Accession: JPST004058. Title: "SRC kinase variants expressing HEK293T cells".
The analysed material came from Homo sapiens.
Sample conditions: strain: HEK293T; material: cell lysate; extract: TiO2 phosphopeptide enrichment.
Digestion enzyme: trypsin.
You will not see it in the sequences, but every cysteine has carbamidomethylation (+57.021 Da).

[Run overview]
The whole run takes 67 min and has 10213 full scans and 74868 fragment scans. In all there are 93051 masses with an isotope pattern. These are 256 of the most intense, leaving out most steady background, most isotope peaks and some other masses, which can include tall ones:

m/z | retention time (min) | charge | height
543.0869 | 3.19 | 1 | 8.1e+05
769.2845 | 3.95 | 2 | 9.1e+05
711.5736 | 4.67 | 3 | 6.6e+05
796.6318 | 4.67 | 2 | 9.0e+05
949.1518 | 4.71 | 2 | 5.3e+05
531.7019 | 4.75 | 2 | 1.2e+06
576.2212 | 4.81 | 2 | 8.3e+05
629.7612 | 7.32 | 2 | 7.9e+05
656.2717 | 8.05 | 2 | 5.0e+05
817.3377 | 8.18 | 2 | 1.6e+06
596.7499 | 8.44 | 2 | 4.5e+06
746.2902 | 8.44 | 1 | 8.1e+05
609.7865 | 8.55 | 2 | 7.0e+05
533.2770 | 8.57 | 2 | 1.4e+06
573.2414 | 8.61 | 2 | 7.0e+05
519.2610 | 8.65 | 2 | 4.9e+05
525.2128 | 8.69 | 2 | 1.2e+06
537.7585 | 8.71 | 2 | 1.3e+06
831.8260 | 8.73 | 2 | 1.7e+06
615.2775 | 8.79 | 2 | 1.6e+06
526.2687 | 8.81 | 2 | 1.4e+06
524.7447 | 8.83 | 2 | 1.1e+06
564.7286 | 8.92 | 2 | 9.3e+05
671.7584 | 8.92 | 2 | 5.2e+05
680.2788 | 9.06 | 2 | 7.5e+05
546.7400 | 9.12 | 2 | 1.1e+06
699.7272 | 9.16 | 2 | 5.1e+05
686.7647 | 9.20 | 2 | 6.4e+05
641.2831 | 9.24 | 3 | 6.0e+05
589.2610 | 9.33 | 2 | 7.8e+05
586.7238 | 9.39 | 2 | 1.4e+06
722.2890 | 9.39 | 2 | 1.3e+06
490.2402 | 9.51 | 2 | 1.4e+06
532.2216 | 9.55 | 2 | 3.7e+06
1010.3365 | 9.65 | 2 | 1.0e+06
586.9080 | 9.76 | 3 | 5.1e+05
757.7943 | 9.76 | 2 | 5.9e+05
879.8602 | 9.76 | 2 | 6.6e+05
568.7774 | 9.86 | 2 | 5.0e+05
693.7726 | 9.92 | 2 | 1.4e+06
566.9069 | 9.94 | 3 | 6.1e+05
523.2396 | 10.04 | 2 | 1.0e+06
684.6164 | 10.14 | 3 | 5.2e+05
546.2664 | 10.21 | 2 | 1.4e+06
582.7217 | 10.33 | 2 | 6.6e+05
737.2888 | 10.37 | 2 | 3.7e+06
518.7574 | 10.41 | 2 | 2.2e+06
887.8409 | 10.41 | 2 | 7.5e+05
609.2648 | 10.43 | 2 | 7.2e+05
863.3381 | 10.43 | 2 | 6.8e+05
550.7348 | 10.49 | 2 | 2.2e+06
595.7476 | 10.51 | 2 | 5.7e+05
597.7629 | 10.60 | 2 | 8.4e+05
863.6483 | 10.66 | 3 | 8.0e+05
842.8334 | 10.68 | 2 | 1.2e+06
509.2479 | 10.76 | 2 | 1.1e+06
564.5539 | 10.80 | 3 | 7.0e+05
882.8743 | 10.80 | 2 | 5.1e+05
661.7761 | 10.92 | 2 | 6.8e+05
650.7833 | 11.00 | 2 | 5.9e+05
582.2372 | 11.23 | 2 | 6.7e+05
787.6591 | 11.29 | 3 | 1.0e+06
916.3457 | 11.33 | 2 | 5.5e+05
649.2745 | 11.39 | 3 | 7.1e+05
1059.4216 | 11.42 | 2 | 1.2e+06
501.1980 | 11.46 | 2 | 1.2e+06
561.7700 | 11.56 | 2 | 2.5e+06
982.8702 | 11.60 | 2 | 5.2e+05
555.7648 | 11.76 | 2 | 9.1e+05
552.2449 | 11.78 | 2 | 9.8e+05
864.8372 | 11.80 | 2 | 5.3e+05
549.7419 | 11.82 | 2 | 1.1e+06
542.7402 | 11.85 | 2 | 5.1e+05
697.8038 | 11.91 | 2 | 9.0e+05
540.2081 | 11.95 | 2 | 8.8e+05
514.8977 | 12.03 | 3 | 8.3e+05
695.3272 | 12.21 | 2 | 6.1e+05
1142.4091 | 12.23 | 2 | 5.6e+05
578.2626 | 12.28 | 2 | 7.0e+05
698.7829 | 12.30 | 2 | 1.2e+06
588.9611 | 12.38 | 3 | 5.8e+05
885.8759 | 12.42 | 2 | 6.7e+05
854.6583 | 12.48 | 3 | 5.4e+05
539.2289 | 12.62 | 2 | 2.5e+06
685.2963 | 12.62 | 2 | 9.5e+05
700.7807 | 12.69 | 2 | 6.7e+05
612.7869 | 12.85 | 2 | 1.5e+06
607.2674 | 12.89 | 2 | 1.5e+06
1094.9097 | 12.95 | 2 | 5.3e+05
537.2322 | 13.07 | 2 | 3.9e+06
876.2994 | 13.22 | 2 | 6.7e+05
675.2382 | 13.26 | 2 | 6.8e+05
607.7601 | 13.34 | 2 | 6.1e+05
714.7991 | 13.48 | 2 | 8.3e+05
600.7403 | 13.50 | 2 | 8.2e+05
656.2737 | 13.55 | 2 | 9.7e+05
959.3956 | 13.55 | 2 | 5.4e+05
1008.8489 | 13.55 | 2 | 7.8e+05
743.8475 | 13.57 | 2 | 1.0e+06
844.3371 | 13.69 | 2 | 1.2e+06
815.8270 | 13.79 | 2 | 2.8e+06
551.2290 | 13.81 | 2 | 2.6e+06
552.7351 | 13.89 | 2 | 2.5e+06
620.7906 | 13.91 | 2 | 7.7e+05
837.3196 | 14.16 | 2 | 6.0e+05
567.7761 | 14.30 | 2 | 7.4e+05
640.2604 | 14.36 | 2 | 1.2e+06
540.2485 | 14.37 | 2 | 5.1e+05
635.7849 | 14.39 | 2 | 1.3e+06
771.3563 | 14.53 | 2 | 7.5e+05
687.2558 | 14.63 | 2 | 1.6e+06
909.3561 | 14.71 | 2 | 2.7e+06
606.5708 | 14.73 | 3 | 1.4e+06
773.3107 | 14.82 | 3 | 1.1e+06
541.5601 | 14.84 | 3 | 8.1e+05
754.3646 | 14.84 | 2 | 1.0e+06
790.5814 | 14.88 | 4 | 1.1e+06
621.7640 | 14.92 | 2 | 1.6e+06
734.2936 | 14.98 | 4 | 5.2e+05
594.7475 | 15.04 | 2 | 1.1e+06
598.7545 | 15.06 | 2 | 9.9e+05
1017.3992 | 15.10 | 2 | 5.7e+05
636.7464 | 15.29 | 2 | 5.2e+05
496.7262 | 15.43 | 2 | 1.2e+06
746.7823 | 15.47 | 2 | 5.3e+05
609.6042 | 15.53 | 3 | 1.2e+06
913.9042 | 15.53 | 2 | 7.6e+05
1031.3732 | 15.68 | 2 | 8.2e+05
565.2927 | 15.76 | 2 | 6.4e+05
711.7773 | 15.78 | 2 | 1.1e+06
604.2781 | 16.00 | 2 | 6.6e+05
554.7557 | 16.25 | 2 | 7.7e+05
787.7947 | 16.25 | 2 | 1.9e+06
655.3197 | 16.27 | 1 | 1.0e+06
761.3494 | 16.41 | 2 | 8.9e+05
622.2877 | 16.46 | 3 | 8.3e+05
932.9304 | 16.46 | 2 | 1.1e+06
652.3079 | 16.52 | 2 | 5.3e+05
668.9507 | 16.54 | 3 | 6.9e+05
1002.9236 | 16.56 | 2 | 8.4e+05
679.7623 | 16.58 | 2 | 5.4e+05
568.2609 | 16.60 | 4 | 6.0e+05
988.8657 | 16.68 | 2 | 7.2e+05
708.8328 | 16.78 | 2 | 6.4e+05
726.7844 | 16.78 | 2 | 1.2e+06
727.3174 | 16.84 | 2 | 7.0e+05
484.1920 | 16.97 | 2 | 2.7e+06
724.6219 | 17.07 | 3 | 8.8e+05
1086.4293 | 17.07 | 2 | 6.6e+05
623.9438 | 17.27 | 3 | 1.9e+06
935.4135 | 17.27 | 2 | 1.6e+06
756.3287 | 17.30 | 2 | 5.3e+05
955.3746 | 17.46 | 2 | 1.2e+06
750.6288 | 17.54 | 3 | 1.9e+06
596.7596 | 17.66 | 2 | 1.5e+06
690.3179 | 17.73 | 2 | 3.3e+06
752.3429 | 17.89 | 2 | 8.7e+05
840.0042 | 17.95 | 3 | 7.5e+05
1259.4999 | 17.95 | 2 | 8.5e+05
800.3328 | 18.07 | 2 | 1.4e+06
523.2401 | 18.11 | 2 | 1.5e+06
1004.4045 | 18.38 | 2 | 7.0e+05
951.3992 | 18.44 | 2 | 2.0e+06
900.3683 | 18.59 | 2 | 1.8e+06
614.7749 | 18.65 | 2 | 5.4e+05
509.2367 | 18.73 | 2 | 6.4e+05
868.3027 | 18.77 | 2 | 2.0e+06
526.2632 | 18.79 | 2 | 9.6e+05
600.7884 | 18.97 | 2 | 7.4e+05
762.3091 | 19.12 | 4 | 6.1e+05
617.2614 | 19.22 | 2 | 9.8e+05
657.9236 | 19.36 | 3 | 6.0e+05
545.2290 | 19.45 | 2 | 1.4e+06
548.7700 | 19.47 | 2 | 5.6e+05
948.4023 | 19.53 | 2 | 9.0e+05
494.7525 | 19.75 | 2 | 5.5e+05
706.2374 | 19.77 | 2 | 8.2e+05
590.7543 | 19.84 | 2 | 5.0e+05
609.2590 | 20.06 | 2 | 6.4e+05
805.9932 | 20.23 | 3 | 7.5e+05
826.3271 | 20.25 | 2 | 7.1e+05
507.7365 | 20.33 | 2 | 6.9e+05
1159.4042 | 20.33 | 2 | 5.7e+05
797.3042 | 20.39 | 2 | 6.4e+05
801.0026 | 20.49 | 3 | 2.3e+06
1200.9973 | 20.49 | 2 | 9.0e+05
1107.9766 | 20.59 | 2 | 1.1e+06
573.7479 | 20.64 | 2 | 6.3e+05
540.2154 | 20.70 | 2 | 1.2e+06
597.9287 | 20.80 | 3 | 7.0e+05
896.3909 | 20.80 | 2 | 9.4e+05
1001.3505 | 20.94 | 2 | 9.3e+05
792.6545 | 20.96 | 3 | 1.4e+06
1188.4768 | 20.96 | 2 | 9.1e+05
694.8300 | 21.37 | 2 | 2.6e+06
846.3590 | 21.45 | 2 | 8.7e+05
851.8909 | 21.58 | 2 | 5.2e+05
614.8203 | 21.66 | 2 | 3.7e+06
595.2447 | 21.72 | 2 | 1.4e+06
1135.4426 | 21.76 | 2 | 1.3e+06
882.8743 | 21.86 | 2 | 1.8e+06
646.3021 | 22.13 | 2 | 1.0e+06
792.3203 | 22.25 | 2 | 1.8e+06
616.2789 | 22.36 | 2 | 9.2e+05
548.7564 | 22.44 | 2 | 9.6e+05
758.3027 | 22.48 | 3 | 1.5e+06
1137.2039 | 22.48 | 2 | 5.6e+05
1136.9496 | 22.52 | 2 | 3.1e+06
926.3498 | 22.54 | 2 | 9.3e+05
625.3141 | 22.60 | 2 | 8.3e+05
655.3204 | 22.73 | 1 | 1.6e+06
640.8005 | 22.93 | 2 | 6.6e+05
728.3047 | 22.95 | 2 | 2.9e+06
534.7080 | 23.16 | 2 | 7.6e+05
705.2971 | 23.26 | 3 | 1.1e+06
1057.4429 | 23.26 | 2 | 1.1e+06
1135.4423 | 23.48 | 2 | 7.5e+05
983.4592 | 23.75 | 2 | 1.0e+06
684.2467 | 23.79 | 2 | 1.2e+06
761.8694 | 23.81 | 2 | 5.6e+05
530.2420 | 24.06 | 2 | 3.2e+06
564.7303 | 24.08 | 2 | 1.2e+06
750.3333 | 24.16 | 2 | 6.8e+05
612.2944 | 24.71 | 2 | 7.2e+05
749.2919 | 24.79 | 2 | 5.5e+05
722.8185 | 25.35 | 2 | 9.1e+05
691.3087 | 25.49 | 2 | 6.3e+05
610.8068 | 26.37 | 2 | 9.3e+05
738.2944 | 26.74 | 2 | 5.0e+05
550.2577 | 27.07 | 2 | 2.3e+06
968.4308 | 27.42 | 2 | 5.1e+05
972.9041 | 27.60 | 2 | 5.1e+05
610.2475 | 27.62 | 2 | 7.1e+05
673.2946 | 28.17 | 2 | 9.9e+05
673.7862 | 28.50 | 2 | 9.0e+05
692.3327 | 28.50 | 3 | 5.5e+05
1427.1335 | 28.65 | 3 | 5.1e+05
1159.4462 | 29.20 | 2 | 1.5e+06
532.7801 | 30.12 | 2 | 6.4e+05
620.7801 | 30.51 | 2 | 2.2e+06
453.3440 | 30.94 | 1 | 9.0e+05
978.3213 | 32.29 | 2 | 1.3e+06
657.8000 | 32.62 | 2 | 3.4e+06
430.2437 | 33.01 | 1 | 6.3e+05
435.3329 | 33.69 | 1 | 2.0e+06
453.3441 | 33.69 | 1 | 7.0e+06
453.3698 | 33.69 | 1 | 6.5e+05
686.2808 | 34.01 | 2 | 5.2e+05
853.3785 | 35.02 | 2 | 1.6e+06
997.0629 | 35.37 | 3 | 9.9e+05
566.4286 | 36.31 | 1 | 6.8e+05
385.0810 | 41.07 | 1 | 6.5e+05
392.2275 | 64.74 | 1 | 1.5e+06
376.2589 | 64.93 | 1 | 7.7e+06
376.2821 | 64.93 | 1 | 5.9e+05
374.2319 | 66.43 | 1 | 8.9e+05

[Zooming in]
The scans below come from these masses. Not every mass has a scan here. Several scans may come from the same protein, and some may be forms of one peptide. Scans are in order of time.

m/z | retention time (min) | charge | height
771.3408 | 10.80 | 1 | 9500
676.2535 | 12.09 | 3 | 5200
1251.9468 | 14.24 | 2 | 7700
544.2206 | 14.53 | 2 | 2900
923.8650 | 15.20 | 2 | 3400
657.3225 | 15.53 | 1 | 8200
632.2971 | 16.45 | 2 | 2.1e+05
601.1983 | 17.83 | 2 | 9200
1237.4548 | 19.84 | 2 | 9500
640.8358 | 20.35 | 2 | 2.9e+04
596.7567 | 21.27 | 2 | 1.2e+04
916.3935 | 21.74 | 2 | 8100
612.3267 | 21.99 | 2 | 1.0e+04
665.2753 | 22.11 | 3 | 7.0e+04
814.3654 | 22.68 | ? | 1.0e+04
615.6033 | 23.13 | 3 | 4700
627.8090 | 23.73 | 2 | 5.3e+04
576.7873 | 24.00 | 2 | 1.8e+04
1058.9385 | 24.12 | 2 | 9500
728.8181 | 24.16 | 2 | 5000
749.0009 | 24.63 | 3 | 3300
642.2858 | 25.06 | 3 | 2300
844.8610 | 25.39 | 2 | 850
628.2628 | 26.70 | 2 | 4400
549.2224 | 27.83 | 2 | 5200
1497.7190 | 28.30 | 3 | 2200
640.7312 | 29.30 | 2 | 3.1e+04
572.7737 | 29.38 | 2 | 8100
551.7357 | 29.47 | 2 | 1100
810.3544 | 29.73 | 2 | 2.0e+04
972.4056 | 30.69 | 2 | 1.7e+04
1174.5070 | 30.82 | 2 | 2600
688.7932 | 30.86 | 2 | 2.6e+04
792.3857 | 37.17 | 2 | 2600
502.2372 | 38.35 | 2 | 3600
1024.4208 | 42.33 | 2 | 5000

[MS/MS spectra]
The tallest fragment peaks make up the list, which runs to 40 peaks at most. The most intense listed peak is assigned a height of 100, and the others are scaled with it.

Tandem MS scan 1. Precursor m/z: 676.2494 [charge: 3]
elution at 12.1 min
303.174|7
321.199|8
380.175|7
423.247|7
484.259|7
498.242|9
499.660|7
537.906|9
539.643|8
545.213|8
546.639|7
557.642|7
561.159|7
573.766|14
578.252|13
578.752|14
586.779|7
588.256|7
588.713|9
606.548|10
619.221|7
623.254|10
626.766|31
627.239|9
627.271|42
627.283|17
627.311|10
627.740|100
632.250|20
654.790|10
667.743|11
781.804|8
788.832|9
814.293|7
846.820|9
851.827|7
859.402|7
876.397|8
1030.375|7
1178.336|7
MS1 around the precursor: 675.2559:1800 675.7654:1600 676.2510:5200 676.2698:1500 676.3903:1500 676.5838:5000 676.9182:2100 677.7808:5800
Call: SSCNEGESSSTSY(+79.97)MHQR - 85%
Source protein: MAX gene-associated protein (MGA, Q8IWI9)
Identified fragments:
303.17	y2
545.21	y8++
561.16	b5-NH3
632.25	y10++
814.29	y5
846.82	y14++

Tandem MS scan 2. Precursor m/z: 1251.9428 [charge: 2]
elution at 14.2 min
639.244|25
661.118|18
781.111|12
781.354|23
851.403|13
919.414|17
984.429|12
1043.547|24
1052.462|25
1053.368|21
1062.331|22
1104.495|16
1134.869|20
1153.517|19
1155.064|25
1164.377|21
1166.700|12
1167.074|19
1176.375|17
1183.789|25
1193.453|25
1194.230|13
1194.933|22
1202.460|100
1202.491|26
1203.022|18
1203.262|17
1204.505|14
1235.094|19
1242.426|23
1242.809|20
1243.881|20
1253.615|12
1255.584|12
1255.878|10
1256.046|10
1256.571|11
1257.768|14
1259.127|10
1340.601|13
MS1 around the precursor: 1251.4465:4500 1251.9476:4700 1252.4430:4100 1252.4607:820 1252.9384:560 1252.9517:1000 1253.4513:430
Call: unidentified

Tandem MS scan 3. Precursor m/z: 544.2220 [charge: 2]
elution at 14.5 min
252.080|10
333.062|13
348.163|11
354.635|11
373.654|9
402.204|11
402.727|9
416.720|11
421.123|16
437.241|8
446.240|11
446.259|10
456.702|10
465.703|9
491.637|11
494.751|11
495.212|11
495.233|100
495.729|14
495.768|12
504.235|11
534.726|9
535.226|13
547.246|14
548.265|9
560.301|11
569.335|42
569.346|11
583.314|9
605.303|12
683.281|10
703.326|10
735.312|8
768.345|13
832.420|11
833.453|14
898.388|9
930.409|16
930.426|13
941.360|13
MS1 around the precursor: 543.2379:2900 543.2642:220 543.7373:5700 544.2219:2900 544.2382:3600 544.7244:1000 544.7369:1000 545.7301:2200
Call: no reliable match

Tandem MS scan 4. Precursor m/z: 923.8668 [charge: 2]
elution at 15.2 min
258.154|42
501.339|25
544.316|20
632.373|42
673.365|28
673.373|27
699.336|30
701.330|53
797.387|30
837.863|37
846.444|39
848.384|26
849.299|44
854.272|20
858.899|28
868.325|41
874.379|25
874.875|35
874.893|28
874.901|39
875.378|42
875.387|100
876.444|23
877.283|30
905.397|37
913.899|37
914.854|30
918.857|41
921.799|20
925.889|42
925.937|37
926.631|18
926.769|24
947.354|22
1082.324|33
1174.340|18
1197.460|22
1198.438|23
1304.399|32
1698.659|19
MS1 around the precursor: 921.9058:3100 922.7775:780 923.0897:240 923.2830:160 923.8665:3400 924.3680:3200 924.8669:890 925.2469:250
Call: S(+79.97)TCGDSEVEEESPGKR - 45%; else STCGDS(+79.97)EVEEESPGKR - 15%
Same sequence; the site is what is uncertain.
Source protein: Bromodomain-containing protein 1 (BRD1, O95696), if the peptide is right
Identified fragments (best match):
544.32	y5
673.37	y6
874.88	prec-H3PO4++
875.38	prec-H3PO4++ isotope
914.85	prec-H2O++
947.35	b9-H3PO4
1174.34	b10

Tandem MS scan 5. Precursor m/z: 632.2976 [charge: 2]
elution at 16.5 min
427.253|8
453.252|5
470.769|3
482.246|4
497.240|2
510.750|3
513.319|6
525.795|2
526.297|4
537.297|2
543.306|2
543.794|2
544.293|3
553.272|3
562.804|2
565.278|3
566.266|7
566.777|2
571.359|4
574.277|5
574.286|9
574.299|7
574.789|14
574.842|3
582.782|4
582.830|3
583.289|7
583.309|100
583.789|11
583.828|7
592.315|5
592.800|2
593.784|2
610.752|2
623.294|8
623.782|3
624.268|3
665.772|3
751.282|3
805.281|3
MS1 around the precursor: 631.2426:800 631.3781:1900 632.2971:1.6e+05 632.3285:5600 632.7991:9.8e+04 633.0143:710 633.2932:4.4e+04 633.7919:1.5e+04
Call: DQS(+79.97)PSRAPGLR - 85%; else DQSPS(+79.97)RAPGLR - 5%
Same sequence; the site is what is uncertain.
Source protein: Heme oxygenase 1 (HMOX1, P09601)
Identified fragments (best match):
427.25	y8++
510.75	y9++
513.32	y5
525.80	y10-H3PO4++
566.27	y10-NH3++
574.79	y10++
583.31	prec-H3PO4++
623.29	prec-H2O++
623.78	prec-NH3++
751.28	b6
805.28	b7-NH3

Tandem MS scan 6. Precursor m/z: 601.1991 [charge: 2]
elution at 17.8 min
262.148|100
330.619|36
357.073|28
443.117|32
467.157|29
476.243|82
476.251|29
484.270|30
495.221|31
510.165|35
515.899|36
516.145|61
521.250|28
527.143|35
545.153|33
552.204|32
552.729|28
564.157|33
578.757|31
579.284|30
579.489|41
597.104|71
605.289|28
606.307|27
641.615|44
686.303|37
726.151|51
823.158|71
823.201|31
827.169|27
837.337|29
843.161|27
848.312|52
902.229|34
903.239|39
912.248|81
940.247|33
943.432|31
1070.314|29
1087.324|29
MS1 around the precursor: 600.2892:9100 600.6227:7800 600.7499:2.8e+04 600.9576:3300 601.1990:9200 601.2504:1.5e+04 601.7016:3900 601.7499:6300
Call: none found

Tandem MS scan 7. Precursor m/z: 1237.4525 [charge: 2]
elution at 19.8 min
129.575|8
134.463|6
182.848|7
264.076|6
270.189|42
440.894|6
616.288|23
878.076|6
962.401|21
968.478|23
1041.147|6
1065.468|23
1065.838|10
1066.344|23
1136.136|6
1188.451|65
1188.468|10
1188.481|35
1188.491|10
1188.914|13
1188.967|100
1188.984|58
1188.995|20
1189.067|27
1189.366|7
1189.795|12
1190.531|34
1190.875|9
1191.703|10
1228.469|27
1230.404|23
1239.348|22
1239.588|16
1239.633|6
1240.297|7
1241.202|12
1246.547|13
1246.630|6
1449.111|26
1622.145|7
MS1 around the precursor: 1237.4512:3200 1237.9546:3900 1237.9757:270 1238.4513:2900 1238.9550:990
Call: RIACDEEFS(+79.97)DS(+79.97)EDEGEGGRR - 60%
Source protein: Histone deacetylase 2 (HDAC2, Q92769), if the peptide is right
Identified fragments:
270.19	b2
616.29	b5
1188.45	b9
1188.47	prec-H3PO4++
1188.49	y11-H3PO4
1228.47	prec-H2O++

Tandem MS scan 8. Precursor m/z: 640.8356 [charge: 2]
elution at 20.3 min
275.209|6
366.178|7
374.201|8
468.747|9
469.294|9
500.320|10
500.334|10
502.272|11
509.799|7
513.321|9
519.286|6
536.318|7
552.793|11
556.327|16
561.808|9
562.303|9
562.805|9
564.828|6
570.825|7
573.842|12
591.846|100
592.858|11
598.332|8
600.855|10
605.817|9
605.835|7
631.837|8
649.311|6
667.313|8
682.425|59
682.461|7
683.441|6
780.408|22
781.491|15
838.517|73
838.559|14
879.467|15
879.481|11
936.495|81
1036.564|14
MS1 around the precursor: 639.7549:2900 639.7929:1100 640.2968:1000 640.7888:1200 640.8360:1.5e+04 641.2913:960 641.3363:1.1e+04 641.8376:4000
Call: ASSVGVLS(+79.97)PQKK - 99%
Source protein: HMG domain-containing protein 4 (HMGXB4, Q9UGU5)
Identified fragments:
275.21	y2
468.75	y8++
469.29	y9-H3PO4++
500.32	y4
552.79	y10-H2O++
556.33	y11-H3PO4++
561.81	y10++
591.85	prec-H3PO4++
631.84	prec-H2O++
649.31	y5-H2O
667.31	y5
682.43	y6-H3PO4
780.41	y6
781.49	y7-H3PO4
838.52	y8-H3PO4
879.47	y7
936.50	y8
1036.56	b11-H3PO4

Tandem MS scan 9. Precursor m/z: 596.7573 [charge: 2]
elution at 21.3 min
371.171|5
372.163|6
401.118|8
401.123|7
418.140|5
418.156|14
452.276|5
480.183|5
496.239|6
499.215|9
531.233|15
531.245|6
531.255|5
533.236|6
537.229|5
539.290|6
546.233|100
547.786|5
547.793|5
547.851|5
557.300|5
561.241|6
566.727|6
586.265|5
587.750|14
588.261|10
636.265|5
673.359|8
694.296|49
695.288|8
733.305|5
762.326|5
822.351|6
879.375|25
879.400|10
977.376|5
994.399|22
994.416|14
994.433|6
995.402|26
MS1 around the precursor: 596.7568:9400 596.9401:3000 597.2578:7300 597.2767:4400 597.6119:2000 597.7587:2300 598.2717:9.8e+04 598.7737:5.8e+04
Call: TPDGQYIY(+79.97)R - 99%
Source protein: Chromosome transmission fidelity protein 18 homolog (CHTF18, Q8WVB6)
Identified fragments:
401.12	y2-NH3
499.22	b5
531.23	y3
537.23	y8-H2O++
546.23	y8++
587.75	prec-H2O++
694.30	y4
822.35	y5
879.38	y6
977.38	y7-NH3
994.40	y7
995.40	y7 isotope

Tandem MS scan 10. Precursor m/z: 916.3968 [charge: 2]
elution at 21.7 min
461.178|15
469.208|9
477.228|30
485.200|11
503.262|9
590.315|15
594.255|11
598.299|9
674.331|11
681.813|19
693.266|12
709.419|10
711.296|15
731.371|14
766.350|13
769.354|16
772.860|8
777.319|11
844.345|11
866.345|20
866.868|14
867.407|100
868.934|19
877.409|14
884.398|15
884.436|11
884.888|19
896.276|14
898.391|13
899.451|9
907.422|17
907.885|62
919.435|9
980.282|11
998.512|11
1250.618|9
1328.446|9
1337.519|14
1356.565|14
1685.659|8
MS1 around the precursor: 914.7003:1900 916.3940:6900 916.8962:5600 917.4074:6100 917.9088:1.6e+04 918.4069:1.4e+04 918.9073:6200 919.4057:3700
Call: DGDKS(+79.97)PM(+15.99)SSLQISNEK - 75%; else DGDKSPM(+15.99)SS(+79.97)LQISNEK - 5%; else DGDKSPM(+15.99)S(+79.97)SLQISNEK - 5%
Same sequence; the site is what is uncertain.
Source protein: Death domain-associated protein 6 (DAXX, Q9UER7)
Identified fragments (best match):
477.23	y4
485.20	b5-H3PO4
503.26	y9++
590.32	y5
772.86	y13++
867.41	prec-H3PO4++
896.28	b8-H2O
907.89	prec-NH3++
1337.52	b12-H2O
1685.66	b15

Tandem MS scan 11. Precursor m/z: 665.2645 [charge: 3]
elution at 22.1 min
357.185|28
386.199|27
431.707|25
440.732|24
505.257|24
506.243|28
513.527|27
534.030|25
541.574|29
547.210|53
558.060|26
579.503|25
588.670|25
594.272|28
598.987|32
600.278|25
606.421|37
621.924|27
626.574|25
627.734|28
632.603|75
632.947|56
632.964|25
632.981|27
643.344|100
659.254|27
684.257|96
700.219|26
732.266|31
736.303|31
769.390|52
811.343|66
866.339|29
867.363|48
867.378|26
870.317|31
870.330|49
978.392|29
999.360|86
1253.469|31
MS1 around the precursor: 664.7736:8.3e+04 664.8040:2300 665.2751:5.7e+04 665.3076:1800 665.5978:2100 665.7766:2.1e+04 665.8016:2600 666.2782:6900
Call: RSS(+79.97)LCGEEQGS(+79.97)PEELR - 50%; else RS(+79.97)SLCGEEQGS(+79.97)PEELR - 40%
Same sequence; the site is what is uncertain.
Source protein: Kinesin-like protein KIF7 (KIF7, Q2M1P5)
Identified fragments (best match):
632.60	prec-H3PO4+++
643.34	y5
659.25	prec-H2O+++
684.26	b5
769.39	y7-H3PO4
867.36	y7
870.32	b7
978.39	y8-NH3
999.36	b8
1253.47	b11-H3PO4

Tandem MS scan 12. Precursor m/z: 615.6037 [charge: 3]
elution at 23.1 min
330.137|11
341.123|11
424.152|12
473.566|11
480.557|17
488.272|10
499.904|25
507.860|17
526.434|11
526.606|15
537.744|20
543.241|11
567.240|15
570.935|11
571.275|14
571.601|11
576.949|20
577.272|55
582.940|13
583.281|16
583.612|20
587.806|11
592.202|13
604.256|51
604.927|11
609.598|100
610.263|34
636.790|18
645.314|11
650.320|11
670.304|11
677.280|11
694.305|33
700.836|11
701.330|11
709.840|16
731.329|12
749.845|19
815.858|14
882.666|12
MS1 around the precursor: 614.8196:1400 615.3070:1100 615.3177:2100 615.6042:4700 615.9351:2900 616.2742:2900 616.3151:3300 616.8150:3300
Call: QSNQDAQDIERAS(+79.97)FR - 60%
Source protein: Tyrosine-protein phosphatase non-receptor type 13 (PTPN13, Q12923), if the peptide is right
Identified fragments:
330.14	b3
582.94	prec-H3PO4+++
587.81	y10-H3PO4++
609.60	prec-H2O+++
636.79	y10++
645.31	y11-H3PO4++
670.30	b12-NH3++
694.31	y11++

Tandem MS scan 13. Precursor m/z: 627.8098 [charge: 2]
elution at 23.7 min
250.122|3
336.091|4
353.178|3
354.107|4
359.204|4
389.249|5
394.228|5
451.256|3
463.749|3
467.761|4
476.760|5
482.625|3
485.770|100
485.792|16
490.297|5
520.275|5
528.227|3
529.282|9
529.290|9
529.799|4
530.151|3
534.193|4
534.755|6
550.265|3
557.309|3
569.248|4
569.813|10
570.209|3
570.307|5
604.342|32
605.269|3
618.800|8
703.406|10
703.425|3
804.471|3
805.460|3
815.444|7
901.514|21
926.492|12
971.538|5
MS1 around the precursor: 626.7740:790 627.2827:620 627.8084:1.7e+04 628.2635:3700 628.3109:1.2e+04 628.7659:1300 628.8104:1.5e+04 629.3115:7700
Call: VSS(+79.97)PTVNTTLR - 98%
Source protein: Kinesin light chain 4 (KLC4, Q9NSK0)
Identified fragments:
336.09	b3-H2O
353.18	b4-H3PO4
354.11	b3
389.25	y3
451.26	y8++
485.77	y9-H3PO4++
490.30	y4
529.28	y10-H3PO4++
534.19	b5-H2O
534.76	y9++
604.34	y5
618.80	prec-H2O++
703.41	y6
804.47	y7
901.51	y8

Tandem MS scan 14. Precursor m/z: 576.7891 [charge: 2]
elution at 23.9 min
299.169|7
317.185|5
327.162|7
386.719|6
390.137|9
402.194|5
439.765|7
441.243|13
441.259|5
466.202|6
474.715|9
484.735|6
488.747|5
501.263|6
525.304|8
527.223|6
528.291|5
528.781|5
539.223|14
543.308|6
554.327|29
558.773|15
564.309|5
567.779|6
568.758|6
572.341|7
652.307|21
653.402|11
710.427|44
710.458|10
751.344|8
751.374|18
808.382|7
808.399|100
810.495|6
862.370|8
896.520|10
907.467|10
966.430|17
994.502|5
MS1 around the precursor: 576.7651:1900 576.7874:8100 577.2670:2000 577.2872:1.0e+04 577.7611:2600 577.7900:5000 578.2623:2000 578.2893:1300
Compared with scan 8, this peptide measures about 128.09 Da lighter. Moved by the same mass: scan 8's y5 to 539.22 (y4 here), y6 to 652.31 (y5 here), y7 to 751.37 (y6 here), y8 to 808.40 (y7 here).
Call: ASSVGVLS(+79.97)PQK - 99%
Source protein: HMG domain-containing protein 4 (HMGXB4, Q9UGU5)
Identified fragments:
327.16	b4-H2O
402.19	b5
441.24	y4-H3PO4
488.75	y9-H2O++
501.26	b6
539.22	y4
554.33	y5-H3PO4
567.78	prec-H2O++
652.31	y5
653.40	y6-H3PO4
710.43	y7-H3PO4
751.37	y6
808.40	y7
896.52	y9-H3PO4
907.47	y8
994.50	y9

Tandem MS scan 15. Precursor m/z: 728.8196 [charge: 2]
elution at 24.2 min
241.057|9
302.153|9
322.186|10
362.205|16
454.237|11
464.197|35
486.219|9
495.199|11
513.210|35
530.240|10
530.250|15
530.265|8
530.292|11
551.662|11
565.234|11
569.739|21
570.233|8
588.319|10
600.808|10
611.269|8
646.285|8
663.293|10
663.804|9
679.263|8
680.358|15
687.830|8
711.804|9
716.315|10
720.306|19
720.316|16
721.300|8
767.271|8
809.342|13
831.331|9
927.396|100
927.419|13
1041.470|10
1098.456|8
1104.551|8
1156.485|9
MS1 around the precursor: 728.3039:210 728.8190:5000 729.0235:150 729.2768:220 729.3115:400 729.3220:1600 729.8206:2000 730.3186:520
Call: MGLGGNPY(+79.97)GPAGTGK - 90%
Source protein: Cytoplasmic dynein 2 heavy chain 1 (DYNC2H1, Q8NCM8)
Identified fragments:
302.15	b3
362.21	y4
464.20	y9++
513.21	b6-NH3
530.24	b6
530.29	y6
569.74	y12-NH3++
663.29	y14++
720.31	prec-NH3++
927.40	y9
1098.46	y11

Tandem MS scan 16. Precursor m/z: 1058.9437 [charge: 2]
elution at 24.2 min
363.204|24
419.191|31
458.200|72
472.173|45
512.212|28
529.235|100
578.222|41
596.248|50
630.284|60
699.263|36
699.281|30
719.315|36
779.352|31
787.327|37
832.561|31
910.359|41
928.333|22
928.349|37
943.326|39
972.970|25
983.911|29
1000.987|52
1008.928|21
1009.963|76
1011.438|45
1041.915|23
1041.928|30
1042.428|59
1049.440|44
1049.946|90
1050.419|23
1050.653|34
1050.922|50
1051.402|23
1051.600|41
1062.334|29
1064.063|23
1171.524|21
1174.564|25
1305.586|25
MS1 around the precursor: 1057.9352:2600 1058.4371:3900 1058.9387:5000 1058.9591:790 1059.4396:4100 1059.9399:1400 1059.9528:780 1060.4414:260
Call: QNSGAATSEETLNDS(+79.97)LEDR - 90%
Source protein: MAX gene-associated protein (MGA, Q8IWI9)
Identified fragments:
419.19	y3
458.20	b5
512.21	b6-NH3
529.24	b6
630.28	b7
699.26	y5
928.33	y7
1009.96	prec-H3PO4++
1049.95	prec-H2O++
1050.42	prec-NH3++
1050.92	prec-NH3++ isotope
1171.52	b12-H2O

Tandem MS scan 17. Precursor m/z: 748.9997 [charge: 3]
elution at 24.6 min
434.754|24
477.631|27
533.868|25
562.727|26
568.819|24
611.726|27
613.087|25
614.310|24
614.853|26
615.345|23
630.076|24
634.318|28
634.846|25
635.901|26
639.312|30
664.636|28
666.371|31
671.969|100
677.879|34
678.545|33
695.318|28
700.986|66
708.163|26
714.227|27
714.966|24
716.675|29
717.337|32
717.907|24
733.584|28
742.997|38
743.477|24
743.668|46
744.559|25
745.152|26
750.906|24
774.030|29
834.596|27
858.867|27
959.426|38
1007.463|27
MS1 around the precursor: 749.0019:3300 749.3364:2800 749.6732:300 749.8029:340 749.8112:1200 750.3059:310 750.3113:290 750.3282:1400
Call: GSSPSIRPIQGS(+79.97)QGSSS(+79.97)PVEK - 15%; else GSSPSIRPIQGSQGS(+79.97)SS(+79.97)PVEK - 10%; else GSSPSIRPIQGSQGSS(+79.97)S(+79.97)PVEK - 10%
Same sequence; the site is what is uncertain.
Source protein: Ubiquitin carboxyl-terminal hydrolase BAP1 (BAP1, Q92560), if the peptide is right
Identified fragments (best match):
562.73	y11-H3PO4++
611.73	y11++
671.97	y18+++
700.99	y19+++
743.00	prec-H2O+++
858.87	y15++
1007.46	y18++

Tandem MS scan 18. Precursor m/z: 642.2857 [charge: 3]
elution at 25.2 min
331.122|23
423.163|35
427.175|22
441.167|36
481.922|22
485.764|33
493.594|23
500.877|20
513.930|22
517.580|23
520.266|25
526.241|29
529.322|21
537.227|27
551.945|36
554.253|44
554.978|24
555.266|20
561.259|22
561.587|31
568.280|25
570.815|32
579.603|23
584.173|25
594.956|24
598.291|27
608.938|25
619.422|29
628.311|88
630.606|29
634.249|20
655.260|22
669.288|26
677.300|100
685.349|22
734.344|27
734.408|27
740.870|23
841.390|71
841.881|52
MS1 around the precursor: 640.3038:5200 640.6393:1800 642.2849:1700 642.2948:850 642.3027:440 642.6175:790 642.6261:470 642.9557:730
Call: ENSQLDTS(+79.97)PPCLGGNKK - 80%; else ENSQLDT(+79.97)SPPCLGGNKK - 5%
Same sequence; the site is what is uncertain.
Source protein: BolA-like protein 1 (BOLA1, Q9Y3E2)
Identified fragments (best match):
331.12	b3
441.17	b4-H2O
485.76	y9++
520.27	y10-H3PO4++
554.25	b5-H2O
561.26	y15+++
628.31	y12-H3PO4++
669.29	b6-H2O
677.30	y12++
841.39	y15++

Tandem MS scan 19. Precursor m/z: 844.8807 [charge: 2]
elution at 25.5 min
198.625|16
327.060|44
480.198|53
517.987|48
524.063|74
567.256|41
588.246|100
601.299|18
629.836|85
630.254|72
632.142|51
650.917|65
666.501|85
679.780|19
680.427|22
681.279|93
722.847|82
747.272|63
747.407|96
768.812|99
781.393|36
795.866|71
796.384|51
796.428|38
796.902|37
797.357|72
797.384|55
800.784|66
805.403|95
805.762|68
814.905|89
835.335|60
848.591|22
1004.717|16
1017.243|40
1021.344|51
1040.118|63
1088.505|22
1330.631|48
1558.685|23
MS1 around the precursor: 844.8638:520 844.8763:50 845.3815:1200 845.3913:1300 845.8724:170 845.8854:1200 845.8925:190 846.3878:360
Call: no reliable match

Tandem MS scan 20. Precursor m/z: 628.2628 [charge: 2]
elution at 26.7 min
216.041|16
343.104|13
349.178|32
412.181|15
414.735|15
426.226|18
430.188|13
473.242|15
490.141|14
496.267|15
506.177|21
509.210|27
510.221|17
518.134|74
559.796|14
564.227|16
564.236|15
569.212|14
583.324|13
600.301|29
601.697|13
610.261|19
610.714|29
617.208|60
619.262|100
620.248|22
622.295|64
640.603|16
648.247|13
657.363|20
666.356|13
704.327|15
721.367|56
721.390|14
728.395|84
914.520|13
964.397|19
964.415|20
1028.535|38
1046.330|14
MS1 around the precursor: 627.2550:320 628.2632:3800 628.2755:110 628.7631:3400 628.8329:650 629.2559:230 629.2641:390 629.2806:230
Call: QYY(+79.97)VLCSSR - 98%
Source protein: ATP-dependent RNA helicase DDX19A (DDX19A, Q9NUU7) (or a close relative)
Identified fragments:
216.04	immonium Y(ph)
343.10	int(Y(+79.97)V)
349.18	y3
509.21	y4
518.13	b3-NH3
564.24	y8++
617.21	b4-NH3
619.26	prec-H2O++
622.30	y5
704.33	y6-NH3
721.37	y6
964.40	y7

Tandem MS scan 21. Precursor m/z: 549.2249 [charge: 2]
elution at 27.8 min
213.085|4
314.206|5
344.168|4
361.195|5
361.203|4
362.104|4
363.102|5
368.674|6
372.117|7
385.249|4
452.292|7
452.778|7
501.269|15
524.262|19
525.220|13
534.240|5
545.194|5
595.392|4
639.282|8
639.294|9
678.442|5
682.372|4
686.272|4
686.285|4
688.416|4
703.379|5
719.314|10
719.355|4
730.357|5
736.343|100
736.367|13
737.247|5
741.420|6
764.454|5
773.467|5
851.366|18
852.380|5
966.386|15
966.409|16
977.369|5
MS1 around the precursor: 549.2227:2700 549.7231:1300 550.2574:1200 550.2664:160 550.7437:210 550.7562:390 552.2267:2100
Call: MDDPDYWR - 99%
Source protein: Ribosome biogenesis protein BOP1 (BOP1, Q14137)
Identified fragments:
213.09	int(DP)
344.17	y2-NH3
361.20	y2
362.10	b3
368.67	y5++
524.26	y3
639.29	y4
719.31	y5-NH3
736.34	y5
737.25	b6
851.37	y6
966.39	y7

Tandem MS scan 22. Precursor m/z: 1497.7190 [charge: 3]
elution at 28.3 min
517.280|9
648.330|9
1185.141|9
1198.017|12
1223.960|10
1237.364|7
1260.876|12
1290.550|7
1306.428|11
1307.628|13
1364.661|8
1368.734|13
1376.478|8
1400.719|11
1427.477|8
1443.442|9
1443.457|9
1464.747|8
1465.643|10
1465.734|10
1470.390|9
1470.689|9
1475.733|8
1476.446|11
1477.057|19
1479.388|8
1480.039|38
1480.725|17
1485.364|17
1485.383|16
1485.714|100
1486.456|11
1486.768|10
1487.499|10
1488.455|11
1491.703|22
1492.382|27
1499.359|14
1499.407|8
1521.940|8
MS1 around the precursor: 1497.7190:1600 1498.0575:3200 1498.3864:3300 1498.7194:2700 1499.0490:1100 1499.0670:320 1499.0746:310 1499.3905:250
Call: no peptide assigned

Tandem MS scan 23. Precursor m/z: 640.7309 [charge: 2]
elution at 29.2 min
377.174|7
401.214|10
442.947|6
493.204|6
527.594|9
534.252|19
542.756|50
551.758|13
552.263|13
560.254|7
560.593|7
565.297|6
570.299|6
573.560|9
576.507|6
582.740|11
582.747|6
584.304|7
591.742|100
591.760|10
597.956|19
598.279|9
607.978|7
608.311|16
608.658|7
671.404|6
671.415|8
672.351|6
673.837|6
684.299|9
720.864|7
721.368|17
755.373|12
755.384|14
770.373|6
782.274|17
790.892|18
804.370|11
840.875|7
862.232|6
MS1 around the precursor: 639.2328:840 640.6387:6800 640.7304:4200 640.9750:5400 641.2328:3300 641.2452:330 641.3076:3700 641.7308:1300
Call: no reliable match

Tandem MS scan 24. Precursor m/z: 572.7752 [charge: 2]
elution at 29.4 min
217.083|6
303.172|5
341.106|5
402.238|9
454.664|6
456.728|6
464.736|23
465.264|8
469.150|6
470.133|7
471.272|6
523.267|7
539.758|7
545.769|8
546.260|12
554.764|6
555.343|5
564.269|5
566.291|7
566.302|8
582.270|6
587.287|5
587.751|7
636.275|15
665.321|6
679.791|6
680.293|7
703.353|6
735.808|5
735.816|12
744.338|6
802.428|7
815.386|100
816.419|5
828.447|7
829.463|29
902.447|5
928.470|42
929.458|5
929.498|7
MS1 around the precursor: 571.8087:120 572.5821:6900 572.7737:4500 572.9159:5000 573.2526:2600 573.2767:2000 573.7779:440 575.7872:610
Call: SEIY(+79.97)GLVQR - 98%
Source protein: Rho guanine nucleotide exchange factor 12 (ARHGEF12, Q9NZN5)
Identified fragments:
217.08	b2
303.17	y2
402.24	y3
464.74	y7++
564.27	prec-NH3++
815.39	y6
928.47	y7

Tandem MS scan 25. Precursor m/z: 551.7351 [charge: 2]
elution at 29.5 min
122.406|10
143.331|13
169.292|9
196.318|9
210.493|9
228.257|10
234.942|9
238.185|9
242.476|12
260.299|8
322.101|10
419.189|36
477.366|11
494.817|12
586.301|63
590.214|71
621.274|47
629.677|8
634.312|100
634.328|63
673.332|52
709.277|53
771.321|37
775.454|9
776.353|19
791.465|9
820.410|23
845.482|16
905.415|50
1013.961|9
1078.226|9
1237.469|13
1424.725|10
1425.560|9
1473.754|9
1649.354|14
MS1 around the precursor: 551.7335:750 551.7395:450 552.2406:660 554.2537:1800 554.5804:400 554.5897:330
Call: SPFSMAAS(+79.97)PK - 90%
Source protein: Ubinuclein-2 (UBN2, Q6ZU65)
Identified fragments:
419.19	b4
586.30	y6-H3PO4
621.27	b6
673.33	y7-H3PO4
771.32	y7
820.41	y8-H3PO4

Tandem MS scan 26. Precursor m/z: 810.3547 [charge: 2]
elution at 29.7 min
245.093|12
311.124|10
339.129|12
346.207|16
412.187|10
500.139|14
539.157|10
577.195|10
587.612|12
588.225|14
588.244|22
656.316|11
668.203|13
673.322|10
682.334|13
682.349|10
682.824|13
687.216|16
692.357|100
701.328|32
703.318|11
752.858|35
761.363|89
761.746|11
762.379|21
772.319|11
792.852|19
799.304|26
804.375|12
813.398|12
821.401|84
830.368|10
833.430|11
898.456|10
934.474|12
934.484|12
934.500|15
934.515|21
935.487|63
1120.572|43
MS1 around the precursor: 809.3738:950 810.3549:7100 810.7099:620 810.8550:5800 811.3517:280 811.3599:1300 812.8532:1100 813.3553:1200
Call: SAS(+79.97)SSWLEGTSTQAK - 50%; else SASS(+79.97)SWLEGTSTQAK - 25%; else S(+79.97)ASSSWLEGTSTQAK - 10%; else SASSS(+79.97)WLEGTSTQAK - 5%
Same sequence; the site is what is uncertain.
Source protein: Protein phosphatase 1 regulatory subunit 12C (PPP1R12C, Q9BZL4)
Identified fragments (best match):
346.21	y3
500.14	b5
588.24	b6-H3PO4
668.20	b6-H2O
682.33	y13-H3PO4++
692.36	y7
701.33	b7-H3PO4
761.36	prec-H3PO4++
799.30	b7
804.38	y8-NH3
821.40	y8
830.37	b8-H3PO4
934.48	y9
1120.57	y10

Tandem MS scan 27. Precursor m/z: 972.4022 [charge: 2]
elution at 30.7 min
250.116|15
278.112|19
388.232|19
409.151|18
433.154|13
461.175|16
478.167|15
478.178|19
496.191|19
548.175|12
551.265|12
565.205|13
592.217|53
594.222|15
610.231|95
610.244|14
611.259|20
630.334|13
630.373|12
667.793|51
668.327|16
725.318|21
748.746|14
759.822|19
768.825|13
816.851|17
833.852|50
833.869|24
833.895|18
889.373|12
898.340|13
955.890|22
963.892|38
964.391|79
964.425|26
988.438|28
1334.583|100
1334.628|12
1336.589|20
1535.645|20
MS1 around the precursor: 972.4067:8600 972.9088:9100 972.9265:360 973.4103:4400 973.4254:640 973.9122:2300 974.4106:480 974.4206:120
Call: NYMSNPSY(+79.97)NYEIVNR - 55%; else NYMSNPSYNY(+79.97)EIVNR - 30%
Same sequence; the site is what is uncertain.
Source protein: Cytoplasmic dynein 1 heavy chain 1 (DYNC1H1, Q14204)
Identified fragments (best match):
250.12	a2
278.11	b2
388.23	y3
409.15	b3
478.18	b4-H2O
496.19	b4
592.22	b5-H2O
610.23	b5
667.79	y10++
759.82	y12-NH3++
833.85	y13++
963.89	prec-NH3++
964.39	prec-NH3++ isotope
1334.58	y10
1535.65	y12

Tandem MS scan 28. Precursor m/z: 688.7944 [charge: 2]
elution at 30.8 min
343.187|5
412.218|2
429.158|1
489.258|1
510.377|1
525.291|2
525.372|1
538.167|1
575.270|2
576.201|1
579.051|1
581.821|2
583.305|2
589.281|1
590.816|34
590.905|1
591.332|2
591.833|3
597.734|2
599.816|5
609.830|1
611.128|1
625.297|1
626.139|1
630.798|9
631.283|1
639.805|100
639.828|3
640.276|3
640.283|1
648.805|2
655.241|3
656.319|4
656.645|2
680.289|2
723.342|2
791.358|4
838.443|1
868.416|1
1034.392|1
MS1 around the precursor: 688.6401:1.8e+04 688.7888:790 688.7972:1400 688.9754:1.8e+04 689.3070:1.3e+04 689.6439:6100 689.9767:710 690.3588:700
Call: RWS(+79.97)IVS(+79.97)SPER - 50%; else RWS(+79.97)IVSS(+79.97)PER - 35%
Same sequence; the site is what is uncertain.
Source protein: Tyrosine-protein phosphatase non-receptor type 13 (PTPN13, Q12923)
Identified fragments (best match):
343.19	b2
525.29	b4-H3PO4
639.81	prec-H3PO4++
655.24	y5
680.29	prec-NH3++
791.36	b6-H3PO4
1034.39	y8

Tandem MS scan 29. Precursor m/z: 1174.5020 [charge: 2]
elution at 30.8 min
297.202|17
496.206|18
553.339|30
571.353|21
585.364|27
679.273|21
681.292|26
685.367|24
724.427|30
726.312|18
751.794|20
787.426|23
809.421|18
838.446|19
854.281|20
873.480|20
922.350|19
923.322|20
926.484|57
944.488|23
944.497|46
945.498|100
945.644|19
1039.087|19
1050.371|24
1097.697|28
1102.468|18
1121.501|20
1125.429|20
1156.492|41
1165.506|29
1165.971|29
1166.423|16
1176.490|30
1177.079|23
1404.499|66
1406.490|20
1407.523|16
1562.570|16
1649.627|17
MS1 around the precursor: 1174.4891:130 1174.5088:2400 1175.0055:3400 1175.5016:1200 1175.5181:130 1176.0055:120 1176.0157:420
Call: LLLEETSSAPQEQY(+79.97)GECGEK - 90%
Source protein: Histone acetyltransferase KAT6A (KAT6A, Q92794)
Identified fragments:
679.27	y6
926.48	b9-H2O
944.50	b9
1050.37	y8
1165.51	prec-H2O++
1165.97	prec-NH3++
1404.50	y11
1562.57	y13
1649.63	y14

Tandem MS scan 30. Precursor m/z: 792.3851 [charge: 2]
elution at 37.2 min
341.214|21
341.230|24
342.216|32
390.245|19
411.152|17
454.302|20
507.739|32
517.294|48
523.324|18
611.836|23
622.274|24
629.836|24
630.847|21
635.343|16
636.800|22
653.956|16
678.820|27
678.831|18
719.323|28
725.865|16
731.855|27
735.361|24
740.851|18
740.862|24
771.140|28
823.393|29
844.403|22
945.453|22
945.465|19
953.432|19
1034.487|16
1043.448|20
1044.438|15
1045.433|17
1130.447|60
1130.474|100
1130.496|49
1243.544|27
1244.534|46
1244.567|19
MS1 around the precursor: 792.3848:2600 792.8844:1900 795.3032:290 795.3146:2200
Call: NLLLSTS(+79.97)EEQIEK - 90%; else NLLLST(+79.97)SEEQIEK - 5%
Same sequence; the site is what is uncertain.
Source protein: Interferon alpha/beta receptor 1 (IFNAR1, P17181)
Identified fragments (best match):
341.21	b3
454.30	b4
517.29	y4
523.32	b5-H2O
622.27	y10++
629.84	y11-H3PO4++
678.82	y11++
735.36	y12++
844.40	y7-H3PO4
945.45	y8-H3PO4
1043.45	y8
1130.47	y9
1243.54	y10

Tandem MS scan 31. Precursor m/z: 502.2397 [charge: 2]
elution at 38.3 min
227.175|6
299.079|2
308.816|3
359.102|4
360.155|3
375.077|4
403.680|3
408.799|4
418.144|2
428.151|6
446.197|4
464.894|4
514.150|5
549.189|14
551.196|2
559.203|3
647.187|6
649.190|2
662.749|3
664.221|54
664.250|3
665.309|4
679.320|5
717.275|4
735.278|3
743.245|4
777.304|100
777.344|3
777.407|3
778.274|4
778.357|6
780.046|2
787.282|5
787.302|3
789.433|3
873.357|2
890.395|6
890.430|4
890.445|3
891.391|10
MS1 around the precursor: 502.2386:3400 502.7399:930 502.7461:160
Call: LLLDMY(+79.97)R - 95%; else IILDMY(+79.97)R - 5%
The sequence fits with Ile and with Leu.
Source protein: E3 ubiquitin-protein ligase BRE1A (RNF20, Q5VTR2) (or a close relative)
Identified fragments (best match):
227.18	b2
375.08	int(MY(+79.97))
418.14	y2
549.19	y3
647.19	y4-NH3
664.22	y4
777.30	y5
873.36	y6-NH3
890.40	y6

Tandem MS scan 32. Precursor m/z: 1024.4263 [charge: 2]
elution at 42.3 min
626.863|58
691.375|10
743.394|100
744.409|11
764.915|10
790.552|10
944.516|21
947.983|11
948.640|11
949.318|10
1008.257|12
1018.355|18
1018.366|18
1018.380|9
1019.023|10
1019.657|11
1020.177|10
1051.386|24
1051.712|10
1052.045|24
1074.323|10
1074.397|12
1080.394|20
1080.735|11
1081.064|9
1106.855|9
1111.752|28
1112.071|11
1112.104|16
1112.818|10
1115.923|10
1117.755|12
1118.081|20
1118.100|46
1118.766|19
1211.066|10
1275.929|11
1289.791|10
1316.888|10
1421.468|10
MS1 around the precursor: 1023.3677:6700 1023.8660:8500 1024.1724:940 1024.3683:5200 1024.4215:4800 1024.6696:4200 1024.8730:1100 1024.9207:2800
Call: unknown

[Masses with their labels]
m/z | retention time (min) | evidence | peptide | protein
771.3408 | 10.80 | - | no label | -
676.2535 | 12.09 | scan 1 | SSCNEGESSSTSY(+79.97)MHQR | MGA
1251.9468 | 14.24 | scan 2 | no label | -
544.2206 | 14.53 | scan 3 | no label | -
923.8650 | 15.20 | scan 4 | S(+79.97)TCGDSEVEEESPGKR (only a guess) | BRD1, if the peptide is right
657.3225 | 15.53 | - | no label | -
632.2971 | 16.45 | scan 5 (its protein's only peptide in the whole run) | DQS(+79.97)PSRAPGLR (site uncertain) | HMOX1 (rests on one peptide)
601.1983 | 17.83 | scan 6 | no label | -
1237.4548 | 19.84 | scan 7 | RIACDEEFS(+79.97)DS(+79.97)EDEGEGGRR (uncertain) | HDAC2, if the peptide is right
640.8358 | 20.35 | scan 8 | ASSVGVLS(+79.97)PQKK | HMGXB4
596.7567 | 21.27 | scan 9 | TPDGQYIY(+79.97)R | CHTF18
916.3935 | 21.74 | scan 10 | DGDKS(+79.97)PM(+15.99)SSLQISNEK (site uncertain) | DAXX
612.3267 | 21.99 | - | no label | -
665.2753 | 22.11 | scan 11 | RSS(+79.97)LCGEEQGS(+79.97)PEELR (site uncertain) | KIF7
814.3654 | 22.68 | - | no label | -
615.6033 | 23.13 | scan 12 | QSNQDAQDIERAS(+79.97)FR (uncertain) | PTPN13, if the peptide is right
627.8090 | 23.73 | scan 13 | VSS(+79.97)PTVNTTLR | KLC4
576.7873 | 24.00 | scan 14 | ASSVGVLS(+79.97)PQK | HMGXB4
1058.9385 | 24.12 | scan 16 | QNSGAATSEETLNDS(+79.97)LEDR | MGA
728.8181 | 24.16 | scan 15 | MGLGGNPY(+79.97)GPAGTGK | DYNC2H1
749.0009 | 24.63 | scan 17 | GSSPSIRPIQGS(+79.97)QGSSS(+79.97)PVEK (only a guess) | BAP1, if the peptide is right
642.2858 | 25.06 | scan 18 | ENSQLDTS(+79.97)PPCLGGNKK (site uncertain) | BOLA1
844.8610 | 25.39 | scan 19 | no label | -
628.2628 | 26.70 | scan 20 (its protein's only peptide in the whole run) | QYY(+79.97)VLCSSR | DDX19A (or a close relative) (rests on one peptide)
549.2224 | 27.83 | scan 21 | MDDPDYWR | BOP1
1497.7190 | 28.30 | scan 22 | no label | -
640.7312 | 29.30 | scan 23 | no label | -
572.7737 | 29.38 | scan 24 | SEIY(+79.97)GLVQR | ARHGEF12
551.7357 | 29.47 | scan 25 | SPFSMAAS(+79.97)PK | UBN2
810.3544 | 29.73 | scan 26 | SAS(+79.97)SSWLEGTSTQAK (site uncertain) | PPP1R12C
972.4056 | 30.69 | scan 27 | NYMSNPSY(+79.97)NYEIVNR (site uncertain) | DYNC1H1
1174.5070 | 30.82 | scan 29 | LLLEETSSAPQEQY(+79.97)GECGEK | KAT6A
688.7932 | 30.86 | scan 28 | RWS(+79.97)IVS(+79.97)SPER (site uncertain) | PTPN13
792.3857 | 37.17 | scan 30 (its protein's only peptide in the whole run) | NLLLSTS(+79.97)EEQIEK (site uncertain) | IFNAR1 (rests on one peptide)
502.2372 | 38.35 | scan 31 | LLLDMY(+79.97)R | RNF20 (or a close relative)
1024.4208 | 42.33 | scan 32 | no label | -

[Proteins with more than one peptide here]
- Scans 1 and 16: 2 peptides of MAX gene-associated protein (MGA, Q8IWI9). These scans cover residues 1311-1327 and 2010-2028 of its 3065 residues.
- Scans 8 and 14: 2 peptides of HMG domain-containing protein 4 (HMGXB4, Q9UGU5). These scans cover residues 490-501 of its 601 residues.